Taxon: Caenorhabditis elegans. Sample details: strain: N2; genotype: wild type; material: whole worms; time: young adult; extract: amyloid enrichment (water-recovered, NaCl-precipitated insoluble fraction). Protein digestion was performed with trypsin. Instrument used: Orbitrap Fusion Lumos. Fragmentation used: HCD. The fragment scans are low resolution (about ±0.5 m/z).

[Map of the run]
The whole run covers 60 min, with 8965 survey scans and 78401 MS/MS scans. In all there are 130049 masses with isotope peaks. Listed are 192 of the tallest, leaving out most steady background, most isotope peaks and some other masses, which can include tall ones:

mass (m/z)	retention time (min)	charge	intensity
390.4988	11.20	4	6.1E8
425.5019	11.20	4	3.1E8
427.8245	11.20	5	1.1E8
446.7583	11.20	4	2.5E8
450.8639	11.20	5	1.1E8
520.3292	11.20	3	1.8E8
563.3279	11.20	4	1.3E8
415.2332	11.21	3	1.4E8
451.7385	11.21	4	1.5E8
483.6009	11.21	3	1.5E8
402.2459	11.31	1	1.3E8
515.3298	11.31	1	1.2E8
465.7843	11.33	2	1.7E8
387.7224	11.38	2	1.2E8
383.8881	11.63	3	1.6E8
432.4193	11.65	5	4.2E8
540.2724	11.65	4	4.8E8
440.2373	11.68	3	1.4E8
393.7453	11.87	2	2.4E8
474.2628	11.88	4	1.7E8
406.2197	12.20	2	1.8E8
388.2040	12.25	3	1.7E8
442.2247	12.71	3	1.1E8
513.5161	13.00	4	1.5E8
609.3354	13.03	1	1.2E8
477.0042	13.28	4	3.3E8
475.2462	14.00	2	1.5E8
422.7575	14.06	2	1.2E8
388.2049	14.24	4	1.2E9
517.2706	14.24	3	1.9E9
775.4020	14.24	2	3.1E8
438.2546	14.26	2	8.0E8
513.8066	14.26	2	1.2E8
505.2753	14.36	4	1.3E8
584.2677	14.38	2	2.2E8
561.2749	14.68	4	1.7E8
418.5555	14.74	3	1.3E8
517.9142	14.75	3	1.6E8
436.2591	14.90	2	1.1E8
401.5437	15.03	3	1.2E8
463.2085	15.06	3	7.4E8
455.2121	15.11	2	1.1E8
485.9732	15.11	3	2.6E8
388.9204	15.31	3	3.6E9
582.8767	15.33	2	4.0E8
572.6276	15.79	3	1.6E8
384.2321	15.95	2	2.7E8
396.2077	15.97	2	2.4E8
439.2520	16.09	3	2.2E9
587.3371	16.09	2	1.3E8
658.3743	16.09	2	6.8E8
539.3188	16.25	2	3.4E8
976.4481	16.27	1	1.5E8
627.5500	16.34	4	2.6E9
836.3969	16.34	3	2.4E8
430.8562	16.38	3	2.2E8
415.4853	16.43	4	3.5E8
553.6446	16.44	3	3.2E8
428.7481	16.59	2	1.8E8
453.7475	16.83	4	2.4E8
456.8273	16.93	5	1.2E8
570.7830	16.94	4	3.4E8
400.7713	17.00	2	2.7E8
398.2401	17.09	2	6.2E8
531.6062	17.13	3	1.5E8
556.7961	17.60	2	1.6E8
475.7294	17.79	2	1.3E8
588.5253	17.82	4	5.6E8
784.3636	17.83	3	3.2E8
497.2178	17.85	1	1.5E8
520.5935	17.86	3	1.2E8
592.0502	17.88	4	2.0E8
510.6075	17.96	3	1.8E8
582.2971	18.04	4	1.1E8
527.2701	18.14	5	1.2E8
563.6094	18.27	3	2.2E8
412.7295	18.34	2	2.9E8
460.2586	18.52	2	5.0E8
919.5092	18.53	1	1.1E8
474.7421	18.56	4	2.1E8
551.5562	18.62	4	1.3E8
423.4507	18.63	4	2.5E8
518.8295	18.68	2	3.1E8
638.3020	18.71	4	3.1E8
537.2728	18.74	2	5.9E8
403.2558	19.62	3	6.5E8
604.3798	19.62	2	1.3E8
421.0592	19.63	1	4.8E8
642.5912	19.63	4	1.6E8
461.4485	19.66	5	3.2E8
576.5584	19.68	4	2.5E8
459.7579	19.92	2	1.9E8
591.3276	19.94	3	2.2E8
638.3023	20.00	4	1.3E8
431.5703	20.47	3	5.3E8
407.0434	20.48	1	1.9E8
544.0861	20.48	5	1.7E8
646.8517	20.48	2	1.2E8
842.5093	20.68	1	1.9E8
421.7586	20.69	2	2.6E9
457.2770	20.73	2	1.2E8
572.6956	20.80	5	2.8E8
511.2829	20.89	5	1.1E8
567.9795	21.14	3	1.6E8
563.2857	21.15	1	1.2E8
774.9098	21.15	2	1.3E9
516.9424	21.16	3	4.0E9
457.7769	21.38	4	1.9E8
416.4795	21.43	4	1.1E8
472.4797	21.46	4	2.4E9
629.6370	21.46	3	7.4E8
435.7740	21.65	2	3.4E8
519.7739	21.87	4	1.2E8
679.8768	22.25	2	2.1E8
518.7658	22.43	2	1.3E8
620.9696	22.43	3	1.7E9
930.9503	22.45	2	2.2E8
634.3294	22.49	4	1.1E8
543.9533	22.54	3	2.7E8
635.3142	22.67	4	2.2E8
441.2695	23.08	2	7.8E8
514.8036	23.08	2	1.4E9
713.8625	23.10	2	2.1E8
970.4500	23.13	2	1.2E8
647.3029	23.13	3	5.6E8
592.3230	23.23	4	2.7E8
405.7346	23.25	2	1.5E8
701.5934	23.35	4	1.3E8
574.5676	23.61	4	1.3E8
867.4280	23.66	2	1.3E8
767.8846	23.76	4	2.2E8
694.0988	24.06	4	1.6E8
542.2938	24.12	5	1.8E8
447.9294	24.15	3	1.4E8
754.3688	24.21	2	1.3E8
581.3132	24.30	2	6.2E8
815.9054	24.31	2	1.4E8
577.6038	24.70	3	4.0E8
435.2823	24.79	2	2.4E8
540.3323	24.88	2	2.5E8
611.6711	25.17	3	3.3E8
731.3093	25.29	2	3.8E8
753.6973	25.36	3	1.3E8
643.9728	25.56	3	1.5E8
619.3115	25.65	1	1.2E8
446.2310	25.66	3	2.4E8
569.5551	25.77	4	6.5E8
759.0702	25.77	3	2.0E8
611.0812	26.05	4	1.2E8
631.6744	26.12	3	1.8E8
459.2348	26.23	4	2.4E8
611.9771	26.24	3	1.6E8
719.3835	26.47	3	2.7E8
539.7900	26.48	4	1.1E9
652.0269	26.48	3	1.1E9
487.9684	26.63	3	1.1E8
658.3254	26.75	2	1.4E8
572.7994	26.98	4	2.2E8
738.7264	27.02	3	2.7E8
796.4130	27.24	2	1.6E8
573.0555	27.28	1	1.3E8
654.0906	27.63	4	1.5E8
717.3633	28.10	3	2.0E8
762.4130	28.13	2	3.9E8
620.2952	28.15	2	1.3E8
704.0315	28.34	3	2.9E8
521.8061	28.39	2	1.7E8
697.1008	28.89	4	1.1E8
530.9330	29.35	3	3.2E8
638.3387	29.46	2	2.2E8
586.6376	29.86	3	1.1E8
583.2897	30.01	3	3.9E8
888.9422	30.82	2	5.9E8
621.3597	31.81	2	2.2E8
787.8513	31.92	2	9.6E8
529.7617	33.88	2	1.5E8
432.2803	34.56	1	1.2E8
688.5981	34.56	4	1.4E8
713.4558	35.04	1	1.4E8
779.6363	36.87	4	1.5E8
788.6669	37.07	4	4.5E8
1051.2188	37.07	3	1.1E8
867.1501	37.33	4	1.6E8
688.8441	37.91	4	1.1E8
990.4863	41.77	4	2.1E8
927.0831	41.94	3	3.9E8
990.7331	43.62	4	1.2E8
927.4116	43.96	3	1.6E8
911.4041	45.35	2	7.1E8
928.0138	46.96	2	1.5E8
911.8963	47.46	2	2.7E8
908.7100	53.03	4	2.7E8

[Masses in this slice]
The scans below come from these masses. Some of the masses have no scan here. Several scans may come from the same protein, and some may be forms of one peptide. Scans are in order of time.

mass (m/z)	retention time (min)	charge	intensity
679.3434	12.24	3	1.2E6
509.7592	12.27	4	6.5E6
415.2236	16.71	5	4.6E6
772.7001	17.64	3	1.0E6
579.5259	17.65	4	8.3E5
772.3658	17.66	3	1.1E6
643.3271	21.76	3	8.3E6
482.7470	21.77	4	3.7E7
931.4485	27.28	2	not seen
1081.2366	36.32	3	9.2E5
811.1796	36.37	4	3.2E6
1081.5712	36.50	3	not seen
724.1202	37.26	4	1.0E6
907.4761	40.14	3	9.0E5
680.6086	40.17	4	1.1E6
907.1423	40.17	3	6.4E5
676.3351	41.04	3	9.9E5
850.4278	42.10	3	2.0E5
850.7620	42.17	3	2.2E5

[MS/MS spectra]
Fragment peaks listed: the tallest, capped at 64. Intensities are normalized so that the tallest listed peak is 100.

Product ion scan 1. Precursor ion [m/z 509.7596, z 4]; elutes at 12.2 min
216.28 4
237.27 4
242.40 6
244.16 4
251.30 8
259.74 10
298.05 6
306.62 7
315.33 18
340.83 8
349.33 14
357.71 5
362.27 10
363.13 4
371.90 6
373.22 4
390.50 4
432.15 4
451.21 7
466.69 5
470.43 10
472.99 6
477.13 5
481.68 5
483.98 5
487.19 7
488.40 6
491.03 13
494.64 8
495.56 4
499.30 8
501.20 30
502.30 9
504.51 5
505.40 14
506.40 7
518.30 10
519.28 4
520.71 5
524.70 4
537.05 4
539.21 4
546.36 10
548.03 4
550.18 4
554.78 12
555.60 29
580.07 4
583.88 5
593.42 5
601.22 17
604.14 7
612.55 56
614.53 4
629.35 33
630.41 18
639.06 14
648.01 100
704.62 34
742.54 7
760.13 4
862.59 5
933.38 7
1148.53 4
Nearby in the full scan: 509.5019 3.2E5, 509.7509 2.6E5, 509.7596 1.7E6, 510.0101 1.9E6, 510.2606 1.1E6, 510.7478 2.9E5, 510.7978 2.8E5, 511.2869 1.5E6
Fragment assignments: 244.16 is b2 | 251.30 is b4^2 | 315.33 is b5^2 | 362.27 is y3 | 373.22 is b3 | 491.03 is y8^2 | 501.20 is b4 | 502.30 is b4 13C | 505.40 is parent-18^4 | 554.78 is y9^2 | 612.55 is y10^2 | 629.35 is b5 | 630.41 is b5 13C | 639.06 is y11-18^2 | 648.01 is y11^2 | 704.62 is y12^2 | 742.54 is b6
Sequence: SREQQLADQSRPYDSKK (very high, 99%)
Source protein: Myosin-1 (myo-1, P02567)

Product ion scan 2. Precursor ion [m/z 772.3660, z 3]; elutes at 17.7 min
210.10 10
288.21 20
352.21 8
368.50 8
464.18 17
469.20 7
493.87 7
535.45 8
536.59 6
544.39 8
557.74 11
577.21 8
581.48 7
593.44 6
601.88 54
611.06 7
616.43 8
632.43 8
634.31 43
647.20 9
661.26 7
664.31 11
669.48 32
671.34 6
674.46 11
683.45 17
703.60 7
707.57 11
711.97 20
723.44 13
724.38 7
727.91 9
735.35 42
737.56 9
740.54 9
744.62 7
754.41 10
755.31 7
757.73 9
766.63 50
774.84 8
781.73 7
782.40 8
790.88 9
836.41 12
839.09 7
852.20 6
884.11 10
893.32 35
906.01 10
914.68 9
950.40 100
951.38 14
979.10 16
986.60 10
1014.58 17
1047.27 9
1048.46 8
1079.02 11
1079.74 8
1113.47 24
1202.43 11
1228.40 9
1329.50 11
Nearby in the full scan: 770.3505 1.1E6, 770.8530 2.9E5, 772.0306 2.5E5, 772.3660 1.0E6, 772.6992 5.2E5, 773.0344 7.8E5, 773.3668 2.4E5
Fragment assignments: 288.21 is b3 | 464.18 is y3 | 469.20 is b5-18 | 535.45 is b10-18^2 | 544.39 is b10^2 | 557.74 is y10^2 | 577.21 is y4 | 601.88 is b11^2 | 634.31 is y5 | 674.46 is b12-18^2 | 683.45 is b12^2 | 711.97 is b13^2 | 735.35 is y6 | 740.54 is b14^2 | 766.63 is parent-18^3 | 790.88 is b15^2 | 836.41 is y7 | 893.32 is y8 | 906.01 is y16-18^2 | 950.40 is y9 | 951.38 is y9 13C | 979.10 is y17^2 | 986.60 is b9 | 1014.58 is y18^2 | 1079.02 is y19^2 | 1113.47 is y10 | 1202.43 is b11 | 1228.40 is y11 | 1329.50 is y12
Sequence: SAEAKEKIETDYGGTTGLC(+57.02)ER (very high, 99%)
Source protein: Calcium-transporting ATPase (mca-3, O76832)

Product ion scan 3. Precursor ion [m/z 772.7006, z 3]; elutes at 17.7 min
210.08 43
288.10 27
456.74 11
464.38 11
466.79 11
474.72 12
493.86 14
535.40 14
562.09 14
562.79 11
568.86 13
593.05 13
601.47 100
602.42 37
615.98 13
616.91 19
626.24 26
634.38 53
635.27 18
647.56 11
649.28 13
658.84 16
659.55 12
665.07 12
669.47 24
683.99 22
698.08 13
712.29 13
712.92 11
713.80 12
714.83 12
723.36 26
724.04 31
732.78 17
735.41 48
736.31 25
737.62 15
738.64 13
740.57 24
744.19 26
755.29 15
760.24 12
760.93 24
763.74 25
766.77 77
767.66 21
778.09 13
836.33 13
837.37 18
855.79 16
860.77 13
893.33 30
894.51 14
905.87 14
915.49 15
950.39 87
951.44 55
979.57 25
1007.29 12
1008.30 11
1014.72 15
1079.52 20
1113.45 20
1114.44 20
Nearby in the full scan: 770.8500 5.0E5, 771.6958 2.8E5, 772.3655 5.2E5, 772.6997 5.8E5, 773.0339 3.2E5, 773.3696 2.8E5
Fragment assignments: 288.10 is b3 | 493.86 is b9^2 or b14^3 | 535.40 is b10-18^2 | 601.47 is b11^2 | 634.38 is y5 | 635.27 is y5 13C | 712.29 is b13^2 | 735.41 is y6 | 736.31 is y6 13C | 740.57 is b14^2 | 836.33 is y7 | 893.33 is y8 | 894.51 is y8 13C | 950.39 is y9 | 951.44 is y9 13C | 1014.72 is y18^2 | 1113.45 is y10
Sequence: SAEAKEKIETDYGGTTGLC(+57.02)ER picked at isotope +1 (very high, 99%)
Source protein: Calcium-transporting ATPase (mca-3, O76832)

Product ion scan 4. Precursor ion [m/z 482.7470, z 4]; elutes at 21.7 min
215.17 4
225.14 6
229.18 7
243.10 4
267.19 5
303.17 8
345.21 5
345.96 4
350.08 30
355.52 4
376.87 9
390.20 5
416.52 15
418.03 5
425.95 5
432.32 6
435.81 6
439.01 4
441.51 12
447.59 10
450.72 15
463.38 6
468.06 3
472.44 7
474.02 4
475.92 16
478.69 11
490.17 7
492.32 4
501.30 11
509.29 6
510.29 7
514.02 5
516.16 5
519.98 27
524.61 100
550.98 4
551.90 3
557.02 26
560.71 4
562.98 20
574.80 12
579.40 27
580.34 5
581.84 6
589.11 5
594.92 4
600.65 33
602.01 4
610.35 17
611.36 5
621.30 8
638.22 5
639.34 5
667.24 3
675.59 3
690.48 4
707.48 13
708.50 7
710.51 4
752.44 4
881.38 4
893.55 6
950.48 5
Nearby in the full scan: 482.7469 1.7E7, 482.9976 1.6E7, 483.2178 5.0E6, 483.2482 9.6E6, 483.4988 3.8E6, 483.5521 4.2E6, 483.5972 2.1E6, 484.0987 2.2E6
Fragment assignments: 215.17 is a2 | 225.14 is b2-18 | 243.10 is b2 | 303.17 is y2 | 350.08 is y8^3 | 416.52 is y3 | 441.51 is b7^2 | 447.59 is y6^2 | 450.72 is b11^3 | 475.92 is y7^2 | 478.69 is parent-18^4 | 509.29 is b4 | 519.98 is y12^3 | 524.61 is y8^2 | 562.98 is y13^3 | 579.40 is y4 | 580.34 is y4 13C | 581.84 is y9^2 | 600.65 is y14^3 | 610.35 is a5 | 638.22 is b5 | 707.48 is y5 | 708.50 is y5 13C | 710.51 is y11^2 | 881.38 is b7 | 893.55 is y6 | 950.48 is y7
Sequence: (+42.01)-SLEHEKDPGWQYLKR (very high, 99%)
Source protein: Myosin-1 (myo-1, P02567)

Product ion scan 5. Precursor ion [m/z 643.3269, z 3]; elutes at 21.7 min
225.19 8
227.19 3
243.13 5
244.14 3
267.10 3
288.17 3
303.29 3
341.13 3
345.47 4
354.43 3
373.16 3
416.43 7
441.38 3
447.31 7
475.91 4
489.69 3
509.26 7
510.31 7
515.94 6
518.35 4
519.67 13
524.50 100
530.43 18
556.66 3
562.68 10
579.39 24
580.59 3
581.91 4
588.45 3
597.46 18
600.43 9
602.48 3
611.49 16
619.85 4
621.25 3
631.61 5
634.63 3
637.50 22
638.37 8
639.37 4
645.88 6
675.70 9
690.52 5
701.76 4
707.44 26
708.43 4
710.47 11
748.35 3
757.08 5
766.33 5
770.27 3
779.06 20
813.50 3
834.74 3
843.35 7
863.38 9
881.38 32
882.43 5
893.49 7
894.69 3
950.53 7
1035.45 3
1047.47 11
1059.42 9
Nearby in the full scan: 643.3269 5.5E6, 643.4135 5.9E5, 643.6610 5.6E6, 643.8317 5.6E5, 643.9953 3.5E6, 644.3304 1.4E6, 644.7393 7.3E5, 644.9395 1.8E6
The same neutral mass as scan 4, at another charge and at about the same time. The peaks in common include that scan's y7, y7^2, y8^2, y9^2, y11^2, y12^3, y13^3 and y14^3.
Fragment assignments: 225.19 is b2-18 | 243.13 is b2 | 303.29 is y2 | 416.43 is y3 | 441.38 is b7^2 | 447.31 is y6^2 | 475.91 is y7^2 | 509.26 is b4 | 518.35 is b9^2 | 519.67 is y12^3 | 524.50 is y8^2 | 562.68 is y13^3 | 579.39 is y4 | 581.91 is y9^2 | 600.43 is y14^3 | 611.49 is b10^2 | 645.88 is y10^2 | 675.70 is b11^2 | 707.44 is y5 | 708.43 is y5 13C | 710.47 is y11^2 | 766.33 is b6 | 779.06 is y12^2 | 813.50 is b13^2 | 863.38 is b7-18 | 881.38 is b7 | 882.43 is b7 13C | 893.49 is y6 | 950.53 is y7 | 1035.45 is b9 | 1047.47 is y8
Sequence: (+42.01)-SLEHEKDPGWQYLKR (very high, 99%)
Source protein: Myosin-1 (myo-1, P02567)

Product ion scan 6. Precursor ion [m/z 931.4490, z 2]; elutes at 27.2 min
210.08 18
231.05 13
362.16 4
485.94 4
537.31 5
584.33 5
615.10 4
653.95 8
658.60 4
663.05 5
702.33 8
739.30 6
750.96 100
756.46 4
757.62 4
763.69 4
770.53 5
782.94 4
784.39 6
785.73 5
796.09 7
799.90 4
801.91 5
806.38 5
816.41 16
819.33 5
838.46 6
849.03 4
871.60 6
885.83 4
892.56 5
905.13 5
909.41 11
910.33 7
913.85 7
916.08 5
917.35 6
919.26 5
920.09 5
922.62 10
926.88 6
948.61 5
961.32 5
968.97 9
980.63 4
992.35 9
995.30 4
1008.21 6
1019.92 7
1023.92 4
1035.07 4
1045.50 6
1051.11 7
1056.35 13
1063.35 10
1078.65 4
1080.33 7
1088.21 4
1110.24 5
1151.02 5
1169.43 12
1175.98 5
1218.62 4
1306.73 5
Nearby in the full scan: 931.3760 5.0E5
Fragment assignments: 231.05 is b2 | 362.16 is b3 | 537.31 is y4 | 702.33 is y12^2 | 739.30 is y6 | 750.96 is y13^2 | 806.38 is b7 | 816.41 is y14^2 | 838.46 is y7 | 909.41 is y8 | 910.33 is y8 13C | 922.62 is parent-18^2 | 1056.35 is y9 | 1169.43 is y10 | 1306.73 is y11
Sequence: TEMPPHLFAVSDQAYR (very high, 99%)
Source protein: Myosin-1 (myo-1, P02567)

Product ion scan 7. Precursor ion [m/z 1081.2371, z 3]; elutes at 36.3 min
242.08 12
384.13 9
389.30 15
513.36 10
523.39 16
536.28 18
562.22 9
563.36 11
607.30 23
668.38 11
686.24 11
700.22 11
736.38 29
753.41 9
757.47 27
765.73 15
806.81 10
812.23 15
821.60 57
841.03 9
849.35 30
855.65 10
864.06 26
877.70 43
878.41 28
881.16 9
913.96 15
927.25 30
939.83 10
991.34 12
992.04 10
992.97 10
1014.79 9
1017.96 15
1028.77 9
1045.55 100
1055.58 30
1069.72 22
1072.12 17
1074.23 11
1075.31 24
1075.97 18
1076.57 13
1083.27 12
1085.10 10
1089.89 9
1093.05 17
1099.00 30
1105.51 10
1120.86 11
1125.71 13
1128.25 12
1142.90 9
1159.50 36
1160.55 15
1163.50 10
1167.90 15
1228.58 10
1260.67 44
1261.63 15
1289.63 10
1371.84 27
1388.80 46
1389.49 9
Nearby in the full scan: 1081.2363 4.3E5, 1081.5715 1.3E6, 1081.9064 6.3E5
Fragment assignments: 384.13 is b4 | 389.30 is y4 | 513.36 is b5 | 523.39 is y10^2 | 536.28 is y5 | 607.30 is y6 | 736.38 is y7 | 757.47 is b14^2 | 765.73 is b21^3 | 821.60 is b15^2 | 849.35 is y8 | 877.70 is b16^2 | 927.25 is b17^2 | 1045.55 is y10 | 1055.58 is b10 | 1075.31 is parent-18^3 | 1085.10 is y20-18^2 | 1099.00 is b20^2 | 1159.50 is y11 | 1160.55 is y11 13C | 1260.67 is y12 | 1261.63 is y12 13C | 1388.80 is y13
Sequence: AALKEGEKEVTLEDQIVQTNPVLEAFGNAK (very high, 99%)
Source protein: Myosin-1 (myo-1, P02567)

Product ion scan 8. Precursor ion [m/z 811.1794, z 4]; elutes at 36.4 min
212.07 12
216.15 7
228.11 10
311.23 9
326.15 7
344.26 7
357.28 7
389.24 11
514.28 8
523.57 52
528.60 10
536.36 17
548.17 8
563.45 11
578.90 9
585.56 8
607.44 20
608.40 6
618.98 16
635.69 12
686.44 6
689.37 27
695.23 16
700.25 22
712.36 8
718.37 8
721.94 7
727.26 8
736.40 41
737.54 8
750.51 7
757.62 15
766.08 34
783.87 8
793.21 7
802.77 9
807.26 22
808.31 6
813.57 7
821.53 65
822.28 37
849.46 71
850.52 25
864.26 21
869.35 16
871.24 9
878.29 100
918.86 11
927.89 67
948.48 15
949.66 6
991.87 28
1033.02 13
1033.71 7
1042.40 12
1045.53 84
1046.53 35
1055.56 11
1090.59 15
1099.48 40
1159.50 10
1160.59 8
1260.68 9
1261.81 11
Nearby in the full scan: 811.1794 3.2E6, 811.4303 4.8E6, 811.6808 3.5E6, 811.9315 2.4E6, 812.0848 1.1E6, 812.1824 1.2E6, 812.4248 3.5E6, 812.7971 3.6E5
Same neutral mass as scan 7, at another charge and at about the same time. Recurring here: that scan's y5, y6, y7, y8, y10, y10^2, y11 and y12.
Fragment assignments: 228.11 is a3 | 389.24 is y4 | 523.57 is y10^2 | 528.60 is b10^2 | 536.36 is y5 | 548.17 is b15^3 | 578.90 is b11^2 | 607.44 is y6 | 608.40 is y6 13C | 618.98 is b17^3 | 635.69 is b12^2 | 695.23 is b19^3 or y13^2 | 700.25 is b13^2 | 718.37 is y7-18 | 736.40 is y7 | 737.54 is y7 13C | 757.62 is b14^2 | 821.53 is b15^2 | 849.46 is y8 | 850.52 is y8 13C | 878.29 is b16^2 | 927.89 is b17^2 | 948.48 is y9 | 949.66 is y9 13C | 991.87 is b18^2 | 1033.02 is b19-18^2 or b29^3 | 1042.40 is b19^2 | 1045.53 is y10 | 1046.53 is y10 13C | 1055.56 is b10 | 1099.48 is b20^2 | 1159.50 is y11 | 1160.59 is y11 13C | 1260.68 is y12
Sequence: AALKEGEKEVTLEDQIVQTNPVLEAFGNAK (very high, 99%)
Source protein: Myosin-1 (myo-1, P02567)

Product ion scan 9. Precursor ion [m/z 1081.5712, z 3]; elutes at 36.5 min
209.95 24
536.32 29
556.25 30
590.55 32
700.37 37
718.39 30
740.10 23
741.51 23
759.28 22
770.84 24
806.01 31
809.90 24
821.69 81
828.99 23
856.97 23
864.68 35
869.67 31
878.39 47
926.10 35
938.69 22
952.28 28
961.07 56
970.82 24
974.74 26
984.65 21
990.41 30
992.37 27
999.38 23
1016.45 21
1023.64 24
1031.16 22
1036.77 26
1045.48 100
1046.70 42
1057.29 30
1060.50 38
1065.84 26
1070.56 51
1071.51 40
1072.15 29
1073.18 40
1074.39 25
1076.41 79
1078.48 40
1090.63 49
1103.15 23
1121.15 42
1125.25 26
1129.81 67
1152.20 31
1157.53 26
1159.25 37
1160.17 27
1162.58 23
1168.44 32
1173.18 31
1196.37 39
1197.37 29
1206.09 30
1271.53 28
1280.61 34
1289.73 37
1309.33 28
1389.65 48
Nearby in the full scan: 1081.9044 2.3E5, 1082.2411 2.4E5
Fragment assignments: 536.32 is y5 | 821.69 is b15^2 | 878.39 is b16^2 | 1045.48 is y10 | 1309.33 is b24-18^2
Sequence: AALKEGEKEVTLEDQIVQTNPVLEAFGNAK picked at isotope +1 (low, 50%)
Source protein: Myosin-1 (myo-1, P02567), if the peptide is right

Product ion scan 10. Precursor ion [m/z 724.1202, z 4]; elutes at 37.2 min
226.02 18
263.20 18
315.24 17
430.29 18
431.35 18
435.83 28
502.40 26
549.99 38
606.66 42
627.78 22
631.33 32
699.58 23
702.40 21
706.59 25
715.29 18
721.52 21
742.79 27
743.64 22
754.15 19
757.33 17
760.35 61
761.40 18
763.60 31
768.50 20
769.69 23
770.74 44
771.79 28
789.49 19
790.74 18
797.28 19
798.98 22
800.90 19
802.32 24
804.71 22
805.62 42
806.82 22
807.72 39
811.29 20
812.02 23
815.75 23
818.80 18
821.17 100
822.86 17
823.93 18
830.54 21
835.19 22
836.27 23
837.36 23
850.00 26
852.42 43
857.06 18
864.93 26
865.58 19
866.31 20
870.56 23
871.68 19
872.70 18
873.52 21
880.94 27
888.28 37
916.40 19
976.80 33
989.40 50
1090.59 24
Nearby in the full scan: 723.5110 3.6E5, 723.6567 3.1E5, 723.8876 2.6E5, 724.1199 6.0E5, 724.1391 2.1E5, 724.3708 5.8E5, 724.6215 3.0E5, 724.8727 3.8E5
Fragment assignments: 431.35 is y5 | 502.40 is y6 | 549.99 is b10^2 | 606.66 is b11^2 | 631.33 is y7 | 699.58 is b12^2 | 757.33 is b7 | 760.35 is y8 | 761.40 is y8 13C | 763.60 is b13^2 | 812.02 is b14-18^2 | 821.17 is b14^2 | 852.42 is b8-18 | 870.56 is b8 | 888.28 is y9 | 989.40 is y10 | 1090.59 is y11
Sequence: ASKKNDLLVEIWQDYTTQEEAAAAAK (very high, 99%)
Source protein: Myosin-1 (myo-1, P02567)

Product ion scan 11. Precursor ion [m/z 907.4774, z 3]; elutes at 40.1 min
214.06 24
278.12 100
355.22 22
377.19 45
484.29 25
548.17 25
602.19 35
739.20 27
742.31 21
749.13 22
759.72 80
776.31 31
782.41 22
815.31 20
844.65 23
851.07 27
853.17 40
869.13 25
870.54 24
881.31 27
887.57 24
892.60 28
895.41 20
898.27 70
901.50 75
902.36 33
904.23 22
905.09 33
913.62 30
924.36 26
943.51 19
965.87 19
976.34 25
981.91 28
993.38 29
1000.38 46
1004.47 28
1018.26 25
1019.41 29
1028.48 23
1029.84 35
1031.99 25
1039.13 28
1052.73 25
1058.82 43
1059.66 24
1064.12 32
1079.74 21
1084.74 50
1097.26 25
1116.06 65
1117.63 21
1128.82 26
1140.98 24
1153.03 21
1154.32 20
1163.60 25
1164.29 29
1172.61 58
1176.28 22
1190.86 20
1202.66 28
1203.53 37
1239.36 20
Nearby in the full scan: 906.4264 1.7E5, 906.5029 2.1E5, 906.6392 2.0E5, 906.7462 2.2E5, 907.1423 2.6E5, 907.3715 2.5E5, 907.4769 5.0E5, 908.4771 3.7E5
Fragment assignments: nothing assigned
Sequence: not identified

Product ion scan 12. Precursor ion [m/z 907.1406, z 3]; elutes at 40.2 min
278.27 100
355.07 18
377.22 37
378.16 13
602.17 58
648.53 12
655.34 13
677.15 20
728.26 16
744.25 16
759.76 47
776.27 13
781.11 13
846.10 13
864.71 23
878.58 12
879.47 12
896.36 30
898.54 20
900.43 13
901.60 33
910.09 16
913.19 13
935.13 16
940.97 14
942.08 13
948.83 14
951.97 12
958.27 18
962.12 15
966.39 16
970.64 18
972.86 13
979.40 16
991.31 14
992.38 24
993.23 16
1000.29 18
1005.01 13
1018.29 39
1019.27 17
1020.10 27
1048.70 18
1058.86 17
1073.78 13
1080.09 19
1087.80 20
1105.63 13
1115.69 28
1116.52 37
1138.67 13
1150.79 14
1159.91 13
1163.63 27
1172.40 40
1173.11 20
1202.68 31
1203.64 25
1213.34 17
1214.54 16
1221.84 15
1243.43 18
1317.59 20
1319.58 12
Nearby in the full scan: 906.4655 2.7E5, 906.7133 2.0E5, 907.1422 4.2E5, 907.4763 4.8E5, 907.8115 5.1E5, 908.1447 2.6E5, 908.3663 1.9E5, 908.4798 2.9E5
Fragment assignments: 278.27 is y2 | 377.22 is y3 or b3 | 602.17 is y11^2 | 744.25 is y19^3 | 759.76 is b12^2 | 864.71 is b14^2 | 878.58 is y8 | 901.60 is parent-18^3 | 979.40 is b16^2 | 992.38 is y9 | 993.23 is y9 13C | 1058.86 is y18^2 | 1105.63 is y10 | 1115.69 is y19^2 | 1172.40 is y20^2 or b20^2 | 1202.68 is y11 | 1203.64 is y11 13C | 1221.84 is b21^2 or y21^2 | 1317.59 is y12
Sequence: YNVLNWLEKNKDPLNDTVVSVMK (very high, 99%)
Source protein: Myosin-1 (myo-1, P02567)

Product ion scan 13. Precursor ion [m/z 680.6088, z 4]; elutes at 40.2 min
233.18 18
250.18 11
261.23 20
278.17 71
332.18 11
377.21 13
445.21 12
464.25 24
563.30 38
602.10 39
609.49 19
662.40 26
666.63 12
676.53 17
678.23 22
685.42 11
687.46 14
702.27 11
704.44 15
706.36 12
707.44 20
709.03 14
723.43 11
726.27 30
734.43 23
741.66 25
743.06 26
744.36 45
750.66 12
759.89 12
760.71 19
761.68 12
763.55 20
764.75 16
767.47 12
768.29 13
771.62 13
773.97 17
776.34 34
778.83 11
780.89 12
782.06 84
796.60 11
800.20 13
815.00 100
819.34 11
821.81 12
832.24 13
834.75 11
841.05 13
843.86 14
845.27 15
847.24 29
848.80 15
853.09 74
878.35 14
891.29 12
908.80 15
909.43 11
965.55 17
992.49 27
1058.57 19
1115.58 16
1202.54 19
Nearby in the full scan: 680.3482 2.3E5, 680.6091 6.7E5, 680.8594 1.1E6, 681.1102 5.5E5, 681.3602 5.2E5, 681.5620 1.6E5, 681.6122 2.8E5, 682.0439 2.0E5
Same neutral mass as scan 12, at another charge and at about the same time. The peaks in common include scan 12's b12^2, y2, y8, y9, y11^2, y18^2, y19^2 and y19^3.
Fragment assignments: 250.18 is a2 | 278.17 is y2 | 377.21 is y3 or b3 | 464.25 is y4 | 563.30 is y5 | 602.10 is y11^2 | 662.40 is y6 | 706.36 is y18^3 | 723.43 is y13^2 | 744.36 is y19^3 | 759.89 is b12^2 | 763.55 is y7 | 780.89 is y14^2 | 782.06 is y20^3 or b20^3 | 815.00 is y21^3 or b21^3 | 853.09 is y22^3 | 878.35 is y8 | 965.55 is y17^2 | 992.49 is y9 | 1058.57 is y18^2 | 1115.58 is y19^2
Sequence: YNVLNWLEKNKDPLNDTVVSVMK (very high, 99%)
Source protein: Myosin-1 (myo-1, P02567)

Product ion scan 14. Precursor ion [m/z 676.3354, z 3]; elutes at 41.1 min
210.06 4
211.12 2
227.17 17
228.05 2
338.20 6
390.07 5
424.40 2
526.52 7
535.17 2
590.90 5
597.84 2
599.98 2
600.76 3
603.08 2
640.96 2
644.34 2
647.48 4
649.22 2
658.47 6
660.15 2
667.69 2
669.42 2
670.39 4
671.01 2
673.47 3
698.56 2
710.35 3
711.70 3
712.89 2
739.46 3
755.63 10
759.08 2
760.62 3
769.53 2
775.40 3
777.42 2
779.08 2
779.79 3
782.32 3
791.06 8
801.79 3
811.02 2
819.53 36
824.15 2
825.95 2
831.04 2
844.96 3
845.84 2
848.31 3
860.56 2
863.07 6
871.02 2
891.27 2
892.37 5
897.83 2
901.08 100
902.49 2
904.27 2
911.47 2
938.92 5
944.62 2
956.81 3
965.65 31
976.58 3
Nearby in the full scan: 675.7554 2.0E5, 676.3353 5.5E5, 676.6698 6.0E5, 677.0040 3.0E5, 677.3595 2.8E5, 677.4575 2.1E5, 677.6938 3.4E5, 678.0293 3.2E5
Fragment assignments: 227.17 is b2 | 338.20 is y2 | 390.07 is b3 | 526.52 is y8^2 | 590.90 is y9^2 | 755.63 is y12^2 | 791.06 is y13^2 | 819.53 is y14^2 | 901.08 is y15^2 | 965.65 is y16^2 | 976.58 is b9
Sequence: PEYGASLEELRALMEYR (very high, 98%)
Source protein: Calcium-transporting ATPase (mca-3, O76832)

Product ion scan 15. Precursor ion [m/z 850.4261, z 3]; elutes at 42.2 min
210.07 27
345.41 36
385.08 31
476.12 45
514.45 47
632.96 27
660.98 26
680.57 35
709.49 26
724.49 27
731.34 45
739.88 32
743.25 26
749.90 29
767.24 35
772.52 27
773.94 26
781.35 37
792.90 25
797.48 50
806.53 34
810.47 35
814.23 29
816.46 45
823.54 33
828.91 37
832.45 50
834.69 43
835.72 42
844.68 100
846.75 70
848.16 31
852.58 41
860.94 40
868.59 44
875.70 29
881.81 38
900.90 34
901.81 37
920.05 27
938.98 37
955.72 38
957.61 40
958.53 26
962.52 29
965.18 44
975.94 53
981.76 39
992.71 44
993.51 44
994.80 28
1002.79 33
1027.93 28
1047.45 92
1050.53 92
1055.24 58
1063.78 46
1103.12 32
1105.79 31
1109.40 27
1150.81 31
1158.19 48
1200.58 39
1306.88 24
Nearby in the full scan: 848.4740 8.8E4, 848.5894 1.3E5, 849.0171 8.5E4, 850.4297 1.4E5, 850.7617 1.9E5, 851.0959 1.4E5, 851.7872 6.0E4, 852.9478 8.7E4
Fragment assignments: 345.41 is y3 | 844.68 is parent-18^3 | 846.75 is y8 | 852.58 is b15^2 | 975.94 is y9 | 992.71 is b9 | 993.51 is y18^2 | 1103.12 is b20^2 | 1158.19 is y21^2
Sequence: FSSKDAENLVRDVIEPMASDGLR (high, 90%)
Source protein: Calcium-transporting ATPase (mca-3, O76832)

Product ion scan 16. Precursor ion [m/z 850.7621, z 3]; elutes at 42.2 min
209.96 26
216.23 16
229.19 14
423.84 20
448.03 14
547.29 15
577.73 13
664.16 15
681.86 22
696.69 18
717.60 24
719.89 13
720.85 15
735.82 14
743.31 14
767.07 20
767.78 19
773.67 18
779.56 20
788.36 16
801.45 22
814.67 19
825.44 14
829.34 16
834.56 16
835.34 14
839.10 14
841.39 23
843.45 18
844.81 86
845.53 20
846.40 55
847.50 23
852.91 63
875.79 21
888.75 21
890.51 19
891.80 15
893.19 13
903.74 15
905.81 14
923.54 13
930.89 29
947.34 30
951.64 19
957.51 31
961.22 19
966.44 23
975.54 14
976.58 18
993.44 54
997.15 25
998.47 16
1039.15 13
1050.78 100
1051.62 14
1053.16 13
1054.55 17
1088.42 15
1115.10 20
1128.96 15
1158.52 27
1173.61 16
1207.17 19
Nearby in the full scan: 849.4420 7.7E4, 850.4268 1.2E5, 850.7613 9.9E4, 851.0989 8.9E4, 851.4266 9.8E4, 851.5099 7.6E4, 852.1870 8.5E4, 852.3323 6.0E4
Fragment assignments: 423.84 is y8^2 | 547.29 is y5 | 681.86 is b12^2 | 788.36 is b14^2 | 844.81 is parent-18^3 | 846.40 is y8 | 847.50 is y8 13C | 852.91 is b15^2 | 893.19 is y16^2 | 957.51 is y17^2 | 966.44 is b17^2 | 975.54 is y9 | 993.44 is y18^2 | 1050.78 is y19^2 | 1088.42 is y10 | 1158.52 is y21^2
Sequence: FSSKDAENLVRDVIEPMASDGLR picked at isotope +1 (very high, 99%)
Source protein: Calcium-transporting ATPase (mca-3, O76832)

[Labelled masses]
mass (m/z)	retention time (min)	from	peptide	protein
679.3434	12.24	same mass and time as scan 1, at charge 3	SREQQLADQSRPYDSKK	myo-1
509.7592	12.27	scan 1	SREQQLADQSRPYDSKK	myo-1
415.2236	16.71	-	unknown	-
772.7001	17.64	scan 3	SAEAKEKIETDYGGTTGLC(+57.02)ER picked at isotope +1	mca-3
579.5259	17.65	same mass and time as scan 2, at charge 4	SAEAKEKIETDYGGTTGLC(+57.02)ER	mca-3
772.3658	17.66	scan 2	SAEAKEKIETDYGGTTGLC(+57.02)ER	mca-3
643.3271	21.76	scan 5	(+42.01)-SLEHEKDPGWQYLKR	myo-1
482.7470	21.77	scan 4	(+42.01)-SLEHEKDPGWQYLKR	myo-1
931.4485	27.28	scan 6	TEMPPHLFAVSDQAYR	myo-1
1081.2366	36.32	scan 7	AALKEGEKEVTLEDQIVQTNPVLEAFGNAK	myo-1
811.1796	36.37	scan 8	AALKEGEKEVTLEDQIVQTNPVLEAFGNAK	myo-1
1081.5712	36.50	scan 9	AALKEGEKEVTLEDQIVQTNPVLEAFGNAK picked at isotope +1 (only a guess)	myo-1, if the peptide is right
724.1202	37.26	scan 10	ASKKNDLLVEIWQDYTTQEEAAAAAK	myo-1
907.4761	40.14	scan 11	unknown	-
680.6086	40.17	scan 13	YNVLNWLEKNKDPLNDTVVSVMK	myo-1
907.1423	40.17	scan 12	YNVLNWLEKNKDPLNDTVVSVMK	myo-1
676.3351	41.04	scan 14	PEYGASLEELRALMEYR	mca-3
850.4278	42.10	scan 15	FSSKDAENLVRDVIEPMASDGLR	mca-3
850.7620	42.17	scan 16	FSSKDAENLVRDVIEPMASDGLR picked at isotope +1	mca-3

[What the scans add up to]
- Scans 1, 4, 5, 6, 7, 8, 10, 12 and 13: 6 peptides of Myosin-1 (myo-1, P02567). These scans cover residues 2-33, 147-162, 203-232 and 588-636 of its 1938 residues. Scan 9 may belong here too.
- Scans 2, 3, 14, 15 and 16: 3 peptides of Calcium-transporting ATPase (mca-3, O76832). These scans cover residues 2-39 and 581-603 of its 1237 residues.